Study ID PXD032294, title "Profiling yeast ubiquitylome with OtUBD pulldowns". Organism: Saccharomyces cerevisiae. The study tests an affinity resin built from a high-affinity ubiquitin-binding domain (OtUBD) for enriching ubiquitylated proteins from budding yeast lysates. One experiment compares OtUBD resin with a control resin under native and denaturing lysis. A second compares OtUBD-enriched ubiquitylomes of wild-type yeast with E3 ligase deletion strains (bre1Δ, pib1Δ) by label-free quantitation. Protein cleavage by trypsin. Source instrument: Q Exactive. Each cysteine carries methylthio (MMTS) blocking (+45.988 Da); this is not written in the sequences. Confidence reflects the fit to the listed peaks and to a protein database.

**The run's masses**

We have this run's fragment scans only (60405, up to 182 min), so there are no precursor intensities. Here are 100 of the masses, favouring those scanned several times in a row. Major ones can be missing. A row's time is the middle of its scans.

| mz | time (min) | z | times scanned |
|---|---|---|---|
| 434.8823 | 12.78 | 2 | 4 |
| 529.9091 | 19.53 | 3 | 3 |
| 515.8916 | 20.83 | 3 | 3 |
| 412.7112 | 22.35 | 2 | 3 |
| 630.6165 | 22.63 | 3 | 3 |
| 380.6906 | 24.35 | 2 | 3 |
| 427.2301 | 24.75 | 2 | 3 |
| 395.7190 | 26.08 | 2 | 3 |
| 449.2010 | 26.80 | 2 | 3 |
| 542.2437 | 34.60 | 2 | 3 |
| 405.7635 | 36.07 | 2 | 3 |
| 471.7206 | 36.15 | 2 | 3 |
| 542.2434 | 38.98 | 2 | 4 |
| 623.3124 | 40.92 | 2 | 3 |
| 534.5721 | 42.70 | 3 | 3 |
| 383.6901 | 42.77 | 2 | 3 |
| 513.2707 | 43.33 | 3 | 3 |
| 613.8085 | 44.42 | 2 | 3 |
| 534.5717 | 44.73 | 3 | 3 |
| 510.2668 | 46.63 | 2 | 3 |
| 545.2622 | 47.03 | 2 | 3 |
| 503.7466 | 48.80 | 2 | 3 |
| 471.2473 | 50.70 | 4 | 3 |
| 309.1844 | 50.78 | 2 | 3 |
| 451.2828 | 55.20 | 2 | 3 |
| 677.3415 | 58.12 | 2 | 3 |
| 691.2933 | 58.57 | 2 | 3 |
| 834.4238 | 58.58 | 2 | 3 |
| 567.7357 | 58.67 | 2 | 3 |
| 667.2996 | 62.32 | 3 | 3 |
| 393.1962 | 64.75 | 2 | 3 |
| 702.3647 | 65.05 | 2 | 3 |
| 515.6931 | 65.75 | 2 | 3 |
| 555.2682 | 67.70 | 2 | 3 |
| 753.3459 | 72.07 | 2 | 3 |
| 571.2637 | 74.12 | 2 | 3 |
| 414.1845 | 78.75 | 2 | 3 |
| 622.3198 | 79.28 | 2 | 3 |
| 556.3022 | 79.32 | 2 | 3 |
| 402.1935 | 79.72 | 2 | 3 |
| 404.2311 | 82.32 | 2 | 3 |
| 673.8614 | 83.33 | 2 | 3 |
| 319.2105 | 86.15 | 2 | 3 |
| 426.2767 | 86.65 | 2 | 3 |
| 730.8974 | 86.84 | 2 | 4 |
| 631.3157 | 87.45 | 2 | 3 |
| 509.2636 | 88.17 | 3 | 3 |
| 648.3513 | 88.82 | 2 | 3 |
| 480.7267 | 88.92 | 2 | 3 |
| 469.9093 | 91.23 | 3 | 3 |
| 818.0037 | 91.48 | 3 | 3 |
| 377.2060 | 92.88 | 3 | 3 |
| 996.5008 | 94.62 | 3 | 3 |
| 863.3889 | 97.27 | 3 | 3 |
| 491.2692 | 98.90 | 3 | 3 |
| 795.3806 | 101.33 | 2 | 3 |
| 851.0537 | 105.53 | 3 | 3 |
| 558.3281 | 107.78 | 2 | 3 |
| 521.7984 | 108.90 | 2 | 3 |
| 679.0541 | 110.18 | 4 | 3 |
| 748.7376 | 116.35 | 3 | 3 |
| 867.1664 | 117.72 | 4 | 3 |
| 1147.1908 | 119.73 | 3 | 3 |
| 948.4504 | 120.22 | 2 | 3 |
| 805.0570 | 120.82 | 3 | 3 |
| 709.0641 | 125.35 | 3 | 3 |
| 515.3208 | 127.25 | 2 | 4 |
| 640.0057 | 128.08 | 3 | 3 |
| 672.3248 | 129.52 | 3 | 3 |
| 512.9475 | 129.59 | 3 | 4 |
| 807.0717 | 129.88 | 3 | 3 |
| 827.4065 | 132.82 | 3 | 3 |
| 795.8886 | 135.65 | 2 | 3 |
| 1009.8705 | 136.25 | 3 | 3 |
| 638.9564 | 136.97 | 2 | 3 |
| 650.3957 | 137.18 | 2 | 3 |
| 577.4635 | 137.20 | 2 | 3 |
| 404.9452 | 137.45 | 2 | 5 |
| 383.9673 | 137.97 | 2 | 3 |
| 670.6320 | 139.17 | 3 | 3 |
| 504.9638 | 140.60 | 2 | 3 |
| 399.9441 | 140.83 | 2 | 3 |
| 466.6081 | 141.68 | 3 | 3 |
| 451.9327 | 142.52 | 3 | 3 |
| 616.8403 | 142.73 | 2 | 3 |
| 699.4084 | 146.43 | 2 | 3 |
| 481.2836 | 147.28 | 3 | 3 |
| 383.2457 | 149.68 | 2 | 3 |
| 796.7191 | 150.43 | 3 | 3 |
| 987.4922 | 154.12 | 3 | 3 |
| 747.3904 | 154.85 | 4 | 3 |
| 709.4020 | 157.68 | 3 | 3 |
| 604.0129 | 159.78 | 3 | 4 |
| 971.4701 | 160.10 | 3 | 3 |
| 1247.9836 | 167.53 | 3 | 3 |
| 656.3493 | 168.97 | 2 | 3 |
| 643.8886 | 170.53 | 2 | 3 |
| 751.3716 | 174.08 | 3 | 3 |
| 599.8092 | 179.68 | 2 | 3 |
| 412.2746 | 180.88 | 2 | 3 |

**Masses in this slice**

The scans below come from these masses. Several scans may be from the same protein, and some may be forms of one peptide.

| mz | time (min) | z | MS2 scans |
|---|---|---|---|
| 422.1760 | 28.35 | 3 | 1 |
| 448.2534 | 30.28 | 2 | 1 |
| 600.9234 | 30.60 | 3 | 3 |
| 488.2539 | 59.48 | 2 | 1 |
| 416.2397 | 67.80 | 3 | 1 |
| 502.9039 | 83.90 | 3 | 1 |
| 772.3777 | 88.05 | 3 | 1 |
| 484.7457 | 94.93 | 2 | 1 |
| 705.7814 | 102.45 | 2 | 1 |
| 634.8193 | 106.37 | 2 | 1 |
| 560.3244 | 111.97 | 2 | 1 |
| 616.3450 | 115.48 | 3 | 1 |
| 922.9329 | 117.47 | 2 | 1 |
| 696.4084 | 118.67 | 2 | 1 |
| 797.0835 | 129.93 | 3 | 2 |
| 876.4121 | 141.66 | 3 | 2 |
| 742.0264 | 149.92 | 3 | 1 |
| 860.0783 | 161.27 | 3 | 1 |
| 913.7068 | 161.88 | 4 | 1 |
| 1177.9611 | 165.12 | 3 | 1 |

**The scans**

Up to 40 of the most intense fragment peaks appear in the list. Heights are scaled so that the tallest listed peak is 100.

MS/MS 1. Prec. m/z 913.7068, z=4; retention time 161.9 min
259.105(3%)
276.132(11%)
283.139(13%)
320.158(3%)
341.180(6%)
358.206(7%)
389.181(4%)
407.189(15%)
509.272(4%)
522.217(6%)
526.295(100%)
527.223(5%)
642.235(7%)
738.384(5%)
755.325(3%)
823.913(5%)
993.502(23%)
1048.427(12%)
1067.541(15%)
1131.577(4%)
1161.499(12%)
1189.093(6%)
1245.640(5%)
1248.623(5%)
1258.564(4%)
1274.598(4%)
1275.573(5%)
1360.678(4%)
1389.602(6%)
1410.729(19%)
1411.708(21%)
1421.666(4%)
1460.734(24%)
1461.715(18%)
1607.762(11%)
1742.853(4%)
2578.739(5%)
Top hit: no confident match

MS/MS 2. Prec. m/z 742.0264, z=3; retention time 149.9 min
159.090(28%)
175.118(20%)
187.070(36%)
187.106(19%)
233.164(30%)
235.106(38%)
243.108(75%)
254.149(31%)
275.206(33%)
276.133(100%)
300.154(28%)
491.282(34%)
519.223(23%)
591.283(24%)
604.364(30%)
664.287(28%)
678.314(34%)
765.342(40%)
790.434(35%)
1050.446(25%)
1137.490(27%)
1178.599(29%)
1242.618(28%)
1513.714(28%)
Top hit: DFQQVLLATASGNNSSWTER, 90%
Source protein: Exocyst complex component SEC15 (SEC15, P22224)
Fragment assignments: 159.090 is imm W; 175.118 is y1; 235.106 is a2; 519.223 is b4; 591.283 is y4; 678.314 is y5; 765.342 is y6; 1050.446 is y9; 1137.490 is y10

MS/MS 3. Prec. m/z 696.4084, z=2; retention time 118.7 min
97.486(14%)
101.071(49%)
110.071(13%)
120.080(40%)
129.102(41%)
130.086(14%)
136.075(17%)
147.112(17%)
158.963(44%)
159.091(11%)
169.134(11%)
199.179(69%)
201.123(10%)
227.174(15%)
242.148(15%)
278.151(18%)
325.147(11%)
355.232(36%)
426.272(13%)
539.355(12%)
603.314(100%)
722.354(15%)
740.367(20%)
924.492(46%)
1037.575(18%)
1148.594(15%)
Top hit: LLQLALHPVEMK, 99%
Source protein: Squalene synthase ERG9 (ERG9, P29704)
Fragment assignments: 101.071 is imm Q; 110.071 is imm H; 129.102 is y1-H2O; 130.086 is y1-NH3; 147.112 is y1; 199.179 is a2; 227.174 is b2; 242.148 is internal LQ; 278.151 is y2; 355.232 is b3; 426.272 is internal LQLA; 539.355 is b5; 603.314 is y5; 722.354 is y6-H2O; 740.367 is y6; 924.492 is y8; 1037.575 is y9

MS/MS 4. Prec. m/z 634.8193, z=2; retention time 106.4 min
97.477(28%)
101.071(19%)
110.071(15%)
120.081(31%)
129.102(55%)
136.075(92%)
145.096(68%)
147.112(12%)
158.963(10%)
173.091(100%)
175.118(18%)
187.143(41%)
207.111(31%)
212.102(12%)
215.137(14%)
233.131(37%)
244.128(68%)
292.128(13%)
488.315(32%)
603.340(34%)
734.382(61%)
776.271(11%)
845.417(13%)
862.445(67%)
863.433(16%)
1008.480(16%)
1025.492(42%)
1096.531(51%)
Top hit: TAAYQMDSLLR, 99%
Source protein: Exocyst complex component SEC15 (SEC15, P22224)
Fragment assignments: 101.071 is imm Q; 136.075 is imm Y; 145.096 is a2; 173.091 is b2; 175.118 is y1; 244.128 is b3; 292.128 is internal YQ; 488.315 is y4; 603.340 is y5; 734.382 is y6; 845.417 is y7-NH3; 862.445 is y7; 1008.480 is y8-NH3; 1025.492 is y8; 1096.531 is y9

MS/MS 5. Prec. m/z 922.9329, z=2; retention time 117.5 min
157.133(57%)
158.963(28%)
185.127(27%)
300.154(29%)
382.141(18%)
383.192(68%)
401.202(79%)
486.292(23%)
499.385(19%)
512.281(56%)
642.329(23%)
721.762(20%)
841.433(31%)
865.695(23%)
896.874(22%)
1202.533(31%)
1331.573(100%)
Top hit: ALDTIEDDMSIEHDLK, 90%
Source protein: Squalene synthase ERG9 (ERG9, P29704)
Fragment assignments: 157.133 is a2; 185.127 is b2; 300.154 is b3; 383.192 is b4-H2O; 401.202 is b4; 512.281 is y4; 841.433 is y7; 1202.533 is y10; 1331.573 is y11

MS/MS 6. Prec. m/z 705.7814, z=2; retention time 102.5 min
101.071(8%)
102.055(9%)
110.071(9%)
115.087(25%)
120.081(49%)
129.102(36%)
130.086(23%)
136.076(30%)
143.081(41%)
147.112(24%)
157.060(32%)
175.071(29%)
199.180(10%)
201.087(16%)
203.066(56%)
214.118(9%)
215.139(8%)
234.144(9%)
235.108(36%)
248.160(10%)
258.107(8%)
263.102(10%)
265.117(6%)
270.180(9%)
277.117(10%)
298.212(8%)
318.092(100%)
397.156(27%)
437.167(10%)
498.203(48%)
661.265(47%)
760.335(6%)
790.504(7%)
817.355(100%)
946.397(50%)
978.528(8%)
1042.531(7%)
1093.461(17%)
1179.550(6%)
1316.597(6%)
Top hit: SDDFEGVYTCTK, 99%
Source protein: 5'-AMP-activated protein kinase subunit gamma (SNF4, P12904)
Fragment assignments: 102.055 is imm E; 120.081 is imm F; 129.102 is y1-H2O; 130.086 is y1-NH3; 136.076 is imm Y; 147.112 is y1; 175.071 is a2; 203.066 is b2; 235.108 is internal DF-CO; 248.160 is y2; 263.102 is internal DF; 265.117 is internal YT; 277.117 is internal FE; 318.092 is b3; 397.156 is y3; 498.203 is y4; 661.265 is y5; 760.335 is y6; 817.355 is y7; 946.397 is y8; 1093.461 is y9

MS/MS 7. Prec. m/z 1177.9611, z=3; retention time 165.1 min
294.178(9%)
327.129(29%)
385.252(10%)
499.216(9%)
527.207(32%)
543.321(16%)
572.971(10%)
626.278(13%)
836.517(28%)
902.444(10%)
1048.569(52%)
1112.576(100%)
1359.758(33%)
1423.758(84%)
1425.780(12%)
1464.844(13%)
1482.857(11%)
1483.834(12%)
Top hit: LPLGLTIQPFSTLTPN(deam)DAEVPTIPLPM(ox)DGTPLR, 40%; alternatively LPLGLTIQPFSTLTPNDAEVPTIPLPM(ox)DGTPLR with an M+1 precursor, 20%; alternatively none of these, 40%
Deamidation and a 13C precursor both add about 1 Da.
Source protein: SED5-binding protein 3 (SFB3, P38810), if the peptide is right
Fragment assignments for the leading candidate: 385.252 is y3; 543.321 is y5; 836.517 is b8; 902.444 is y8; 1112.576 is y10; 1359.758 is y13-CH4SO; 1423.758 is y13; 1464.844 is b14-H2O; 1482.857 is b14

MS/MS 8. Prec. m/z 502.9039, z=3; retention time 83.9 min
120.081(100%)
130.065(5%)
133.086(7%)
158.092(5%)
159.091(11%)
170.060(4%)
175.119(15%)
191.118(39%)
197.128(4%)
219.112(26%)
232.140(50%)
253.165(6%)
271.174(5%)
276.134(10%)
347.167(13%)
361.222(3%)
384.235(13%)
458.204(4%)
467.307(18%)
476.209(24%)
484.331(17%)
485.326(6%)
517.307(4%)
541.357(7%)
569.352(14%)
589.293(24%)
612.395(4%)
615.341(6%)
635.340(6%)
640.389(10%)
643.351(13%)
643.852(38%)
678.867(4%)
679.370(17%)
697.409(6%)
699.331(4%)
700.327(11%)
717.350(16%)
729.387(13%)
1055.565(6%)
Top hit: WSFDGNAPDVKDR, 90%
Source protein: Squalene synthase ERG9 (ERG9, P29704)
Fragment assignments: 120.081 is imm F; 158.092 is y1-NH3; 159.091 is imm W; 175.119 is y1; 517.307 is y4; 729.387 is y6

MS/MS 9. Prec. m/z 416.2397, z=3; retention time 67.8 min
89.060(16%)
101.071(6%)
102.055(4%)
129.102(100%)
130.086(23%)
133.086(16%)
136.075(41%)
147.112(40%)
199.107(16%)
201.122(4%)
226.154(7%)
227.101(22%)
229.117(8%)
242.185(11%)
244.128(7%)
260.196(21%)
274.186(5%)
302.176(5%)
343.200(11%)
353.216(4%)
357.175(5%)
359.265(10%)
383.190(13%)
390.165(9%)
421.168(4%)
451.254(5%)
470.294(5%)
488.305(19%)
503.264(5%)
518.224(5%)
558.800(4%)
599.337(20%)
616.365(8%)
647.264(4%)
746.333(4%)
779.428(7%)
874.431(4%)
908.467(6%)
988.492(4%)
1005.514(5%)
Top hit: LKPEYQEVIK, 99%
Source protein: Squalene synthase ERG9 (ERG9, P29704)
Fragment assignments: 101.071 is imm Q; 102.055 is imm E; 129.102 is y1-H2O; 130.086 is y1-NH3; 136.075 is imm Y; 147.112 is y1; 199.107 is internal PE-CO; 201.122 is internal EV-CO; 226.154 is internal KP; 227.101 is internal PE; 229.117 is internal EV; 242.185 is b2; 260.196 is y2; 357.175 is internal QEV; 359.265 is y3; 390.165 is internal PEY; 421.168 is internal EYQ; 451.254 is b4-NH3; 470.294 is y4-H2O; 488.305 is y4; 503.264 is y8²⁺; 518.224 is internal PEYQ; 558.800 is y9-NH3²⁺; 599.337 is y5-NH3; 616.365 is y5; 647.264 is internal PEYQE; 746.333 is internal PEYQEV; 779.428 is y6; 908.467 is y7; 988.492 is y8-NH3; 1005.514 is y8

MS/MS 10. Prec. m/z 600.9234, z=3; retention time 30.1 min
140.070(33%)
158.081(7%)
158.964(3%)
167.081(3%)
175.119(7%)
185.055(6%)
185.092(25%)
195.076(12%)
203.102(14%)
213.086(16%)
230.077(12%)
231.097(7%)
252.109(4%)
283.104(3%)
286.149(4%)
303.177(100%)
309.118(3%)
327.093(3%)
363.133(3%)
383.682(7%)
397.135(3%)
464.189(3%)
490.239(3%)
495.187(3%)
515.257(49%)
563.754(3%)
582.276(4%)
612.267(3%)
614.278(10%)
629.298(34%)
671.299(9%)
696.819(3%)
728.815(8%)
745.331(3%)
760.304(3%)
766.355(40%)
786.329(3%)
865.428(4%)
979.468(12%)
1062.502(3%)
Top hit: unknown

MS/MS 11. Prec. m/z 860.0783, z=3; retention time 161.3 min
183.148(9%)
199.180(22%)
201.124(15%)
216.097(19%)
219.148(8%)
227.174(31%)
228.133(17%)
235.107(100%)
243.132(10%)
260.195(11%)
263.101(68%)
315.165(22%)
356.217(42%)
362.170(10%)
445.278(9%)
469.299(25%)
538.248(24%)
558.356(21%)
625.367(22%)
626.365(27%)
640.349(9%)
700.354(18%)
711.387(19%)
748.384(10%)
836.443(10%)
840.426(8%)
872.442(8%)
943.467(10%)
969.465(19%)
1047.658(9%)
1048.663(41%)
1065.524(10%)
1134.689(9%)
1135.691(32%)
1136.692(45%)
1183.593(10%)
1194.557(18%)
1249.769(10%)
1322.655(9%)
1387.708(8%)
Top hit: DFVQNVENYFKENDYDINALK, 90%
Source protein: Protein SLY1 (SLY1, P22213)
Fragment assignments: 235.107 is a2; 260.195 is y2; 263.101 is b2; 362.170 is b3; 445.278 is y4; 558.356 is y5; 836.443 is y7; 1065.524 is y9; 1194.557 is y10; 1322.655 is y11
Another precursor seems to contribute: LIELISPVIIPLGNPK, charge 2, m/z 858.54; its peaks: 227.174 is b2; 356.217 is b3; 469.299 is b4; 625.367 is y6; 1047.658 is y10; 1134.689 is y11

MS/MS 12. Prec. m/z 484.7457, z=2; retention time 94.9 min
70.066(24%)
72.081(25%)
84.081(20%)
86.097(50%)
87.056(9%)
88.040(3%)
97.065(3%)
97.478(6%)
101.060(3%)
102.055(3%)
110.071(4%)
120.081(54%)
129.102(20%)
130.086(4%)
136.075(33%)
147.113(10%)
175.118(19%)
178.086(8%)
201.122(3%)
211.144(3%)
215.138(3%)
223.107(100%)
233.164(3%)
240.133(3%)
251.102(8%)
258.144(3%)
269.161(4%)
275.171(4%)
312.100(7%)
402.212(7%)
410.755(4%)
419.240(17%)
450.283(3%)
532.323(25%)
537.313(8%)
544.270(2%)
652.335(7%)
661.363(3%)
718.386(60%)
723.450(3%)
Top hit: SYGELPFR, 99%
Source protein: GPN-loop GTPase 2 (GPN2, Q08726)
Fragment assignments: 70.066 is imm P; 86.097 is imm L/I; 102.055 is imm E; 120.081 is imm F; 136.075 is imm Y; 175.118 is y1; 211.144 is internal LP; 223.107 is a2; 251.102 is b2; 402.212 is y3-NH3; 419.240 is y3; 532.323 is y4; 661.363 is y5; 718.386 is y6

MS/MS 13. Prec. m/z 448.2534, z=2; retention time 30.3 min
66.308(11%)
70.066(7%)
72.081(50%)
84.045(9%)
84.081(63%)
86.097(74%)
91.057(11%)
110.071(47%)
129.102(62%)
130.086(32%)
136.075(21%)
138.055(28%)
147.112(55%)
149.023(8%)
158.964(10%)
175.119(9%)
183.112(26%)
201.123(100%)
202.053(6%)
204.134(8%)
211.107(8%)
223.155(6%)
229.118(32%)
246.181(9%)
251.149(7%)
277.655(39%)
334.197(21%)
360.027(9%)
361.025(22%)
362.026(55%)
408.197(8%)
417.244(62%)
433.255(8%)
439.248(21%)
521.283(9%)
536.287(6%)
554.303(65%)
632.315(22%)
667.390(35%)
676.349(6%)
Top hit: EVLHGNVK, 99%
Source protein: Squalene synthase ERG9 (ERG9, P29704)
Fragment assignments: 72.081 is imm V; 84.045 is imm E-H2O; 84.081 is imm K-NH3; 86.097 is imm L/I; 110.071 is imm H; 129.102 is y1-H2O; 130.086 is y1-NH3; 147.112 is y1; 201.123 is a2; 211.107 is b2-H2O; 223.155 is internal LH-CO; 229.118 is b2; 246.181 is y2; 251.149 is internal LH; 277.655 is y5²⁺; 334.197 is y6²⁺; 408.197 is internal HGNV; 417.244 is y4; 439.248 is precursor-H2O²⁺; 536.287 is b5; 554.303 is y5; 632.315 is b6-H2O; 667.390 is y6

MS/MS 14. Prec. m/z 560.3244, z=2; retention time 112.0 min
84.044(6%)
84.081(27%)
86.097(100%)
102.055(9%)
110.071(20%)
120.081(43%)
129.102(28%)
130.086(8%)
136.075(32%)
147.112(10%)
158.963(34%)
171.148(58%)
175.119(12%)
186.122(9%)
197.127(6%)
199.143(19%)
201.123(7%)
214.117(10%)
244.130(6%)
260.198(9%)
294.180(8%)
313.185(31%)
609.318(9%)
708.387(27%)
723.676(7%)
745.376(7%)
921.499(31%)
Top hit: VVNVVLSDFK, 99%
Source protein: Aspartate aminotransferase, mitochondrial (AAT1, Q01802)
Fragment assignments: 84.081 is imm K-NH3; 86.097 is imm L/I; 120.081 is imm F; 129.102 is y1-H2O; 130.086 is y1-NH3; 147.112 is y1; 171.148 is a2; 186.122 is internal VN-CO; 199.143 is b2; 201.123 is internal LS; 214.117 is internal VN; 294.180 is y2; 313.185 is b3; 609.318 is y5; 708.387 is y6; 921.499 is y8

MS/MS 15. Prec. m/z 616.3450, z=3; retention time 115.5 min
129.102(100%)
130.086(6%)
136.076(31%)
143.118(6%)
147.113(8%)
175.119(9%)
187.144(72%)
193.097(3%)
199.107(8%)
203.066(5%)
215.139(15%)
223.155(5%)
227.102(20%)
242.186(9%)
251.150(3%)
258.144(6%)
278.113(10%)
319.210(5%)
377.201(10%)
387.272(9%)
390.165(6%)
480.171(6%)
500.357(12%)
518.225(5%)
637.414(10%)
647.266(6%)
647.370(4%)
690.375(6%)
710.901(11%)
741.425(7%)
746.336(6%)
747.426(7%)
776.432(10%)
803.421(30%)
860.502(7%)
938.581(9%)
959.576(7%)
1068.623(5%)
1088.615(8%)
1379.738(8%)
Compared with scan 9, this peptide measures about 600.32 Da heavier. Shared peaks include scan 9's b2 and y1. Moved by the same mass, divided by the ion's charge: that scan's y2 to 860.502 (y7 here), y3 to 959.576 (y8 here), y4 to 1088.615 (y9 here), y6 to 1379.738 (y11 here), y8²⁺ to 803.421 (y13²⁺ here).
Top hit: LKPEYQEVIKEITEK, 99%
Source protein: Squalene synthase ERG9 (ERG9, P29704)
Fragment assignments: 129.102 is y1-H2O; 130.086 is y1-NH3; 136.076 is imm Y; 147.113 is y1; 242.186 is b2; 258.144 is y2-H2O; 377.201 is y3; 390.165 is internal PEY; 518.225 is internal PEYQ; 647.266 is internal PEYQE; 690.375 is y11²⁺; 746.336 is internal PEYQEV; 747.426 is y6; 803.421 is y13²⁺; 860.502 is y7; 959.576 is y8; 1088.615 is y9; 1379.738 is y11

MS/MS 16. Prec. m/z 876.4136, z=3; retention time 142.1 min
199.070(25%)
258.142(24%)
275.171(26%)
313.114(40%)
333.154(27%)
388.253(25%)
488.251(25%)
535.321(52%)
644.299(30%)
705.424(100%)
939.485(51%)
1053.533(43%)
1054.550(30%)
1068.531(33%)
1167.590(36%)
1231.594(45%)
Top hit: FANESLYSNEQLYESM(ox)GLFLQK, 90%
Source protein: Squalene synthase ERG9 (ERG9, P29704)
Fragment assignments: 258.142 is y2-NH3; 275.171 is y2; 333.154 is b3; 388.253 is y3; 535.321 is y4; 644.299 is b6-H2O; 705.424 is y6; 939.485 is y8; 1068.531 is y9; 1167.590 is y10-CH4SO; 1231.594 is y10

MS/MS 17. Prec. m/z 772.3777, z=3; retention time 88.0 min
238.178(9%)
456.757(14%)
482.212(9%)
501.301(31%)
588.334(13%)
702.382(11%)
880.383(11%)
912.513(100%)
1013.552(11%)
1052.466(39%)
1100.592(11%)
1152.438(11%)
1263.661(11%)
Top hit: KSSFGSDGNTAYSTPLNSPGLSK, 90%
Source protein: Serine/threonine-protein phosphatase PP-Z1 (PPZ1, P26570)
Fragment assignments: 456.757 is y9²⁺; 482.212 is b10-H2O²⁺; 501.301 is y5; 588.334 is y6; 702.382 is y7; 880.383 is b9; 912.513 is y9; 1013.552 is y10; 1052.466 is b11; 1100.592 is y11; 1263.661 is y12

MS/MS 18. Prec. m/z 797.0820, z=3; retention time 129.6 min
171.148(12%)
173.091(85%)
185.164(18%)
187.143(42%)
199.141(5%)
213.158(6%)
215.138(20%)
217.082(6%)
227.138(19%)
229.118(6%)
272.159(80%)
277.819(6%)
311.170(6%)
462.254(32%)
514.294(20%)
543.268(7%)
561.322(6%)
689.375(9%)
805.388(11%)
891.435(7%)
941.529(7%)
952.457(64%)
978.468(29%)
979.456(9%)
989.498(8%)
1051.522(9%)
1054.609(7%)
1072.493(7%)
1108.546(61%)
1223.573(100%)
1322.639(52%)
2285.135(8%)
Top hit: unidentified

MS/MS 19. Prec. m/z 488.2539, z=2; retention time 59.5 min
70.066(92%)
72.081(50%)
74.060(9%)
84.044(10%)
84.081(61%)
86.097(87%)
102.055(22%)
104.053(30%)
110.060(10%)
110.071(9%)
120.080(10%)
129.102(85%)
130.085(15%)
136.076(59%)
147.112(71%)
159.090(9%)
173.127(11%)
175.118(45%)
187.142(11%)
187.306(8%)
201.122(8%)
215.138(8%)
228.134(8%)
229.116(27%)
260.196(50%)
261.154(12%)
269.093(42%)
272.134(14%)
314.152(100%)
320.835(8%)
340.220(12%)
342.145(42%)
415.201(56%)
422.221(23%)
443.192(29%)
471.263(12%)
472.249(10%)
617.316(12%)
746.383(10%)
Top hit: unidentified

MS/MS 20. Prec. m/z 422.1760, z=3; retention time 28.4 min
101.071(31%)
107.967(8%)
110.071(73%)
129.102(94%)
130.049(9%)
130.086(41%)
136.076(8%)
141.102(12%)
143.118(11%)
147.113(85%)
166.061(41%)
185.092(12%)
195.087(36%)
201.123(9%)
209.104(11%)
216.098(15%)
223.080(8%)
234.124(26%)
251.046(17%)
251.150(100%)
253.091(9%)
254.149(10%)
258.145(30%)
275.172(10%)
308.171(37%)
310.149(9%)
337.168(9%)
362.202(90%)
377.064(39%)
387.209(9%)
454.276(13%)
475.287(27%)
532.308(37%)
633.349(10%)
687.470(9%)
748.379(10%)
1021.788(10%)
Top hit: no peptide assigned

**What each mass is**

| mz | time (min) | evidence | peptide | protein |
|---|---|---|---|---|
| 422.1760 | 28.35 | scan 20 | unknown | - |
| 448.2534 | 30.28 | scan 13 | EVLHGNVK | ERG9 |
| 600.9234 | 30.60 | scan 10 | unknown | - |
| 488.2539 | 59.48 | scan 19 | unknown | - |
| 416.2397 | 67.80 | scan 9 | LKPEYQEVIK | ERG9 |
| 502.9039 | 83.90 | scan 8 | WSFDGNAPDVKDR | ERG9 |
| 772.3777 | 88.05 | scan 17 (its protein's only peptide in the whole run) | KSSFGSDGNTAYSTPLNSPGLSK | PPZ1 (rests on one peptide) |
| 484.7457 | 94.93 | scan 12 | SYGELPFR | GPN2 |
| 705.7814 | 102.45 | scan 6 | SDDFEGVYTCTK | SNF4 |
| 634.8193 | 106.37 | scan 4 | TAAYQMDSLLR | SEC15 |
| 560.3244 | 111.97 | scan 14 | VVNVVLSDFK | AAT1 |
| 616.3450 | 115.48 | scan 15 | LKPEYQEVIKEITEK | ERG9 |
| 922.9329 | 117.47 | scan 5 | ALDTIEDDMSIEHDLK | ERG9 |
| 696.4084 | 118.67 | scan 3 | LLQLALHPVEMK | ERG9 |
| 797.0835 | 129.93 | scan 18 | unknown | - |
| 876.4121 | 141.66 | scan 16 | FANESLYSNEQLYESM(ox)GLFLQK | ERG9 |
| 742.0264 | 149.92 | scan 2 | DFQQVLLATASGNNSSWTER | SEC15 |
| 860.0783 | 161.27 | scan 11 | DFVQNVENYFKENDYDINALK | SLY1 |
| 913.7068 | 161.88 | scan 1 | unknown | - |
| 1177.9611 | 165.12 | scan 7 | LPLGLTIQPFSTLTPN(deam)DAEVPTIPLPM(ox)DGTPLR (only a guess) | SFB3, if the peptide is right |

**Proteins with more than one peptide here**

- Scans 2 and 4: 2 peptides of Exocyst complex component SEC15 (SEC15, P22224). These scans cover residues 12-31 and 354-364 of its 910 residues.
- Scans 3, 5, 8, 9, 13, 15 and 16: 7 peptides of Squalene synthase ERG9 (ERG9, P29704). These scans cover residues 4-15, 77-92, 108-120, 136-150, 199-220 and 315-322 of its 444 residues.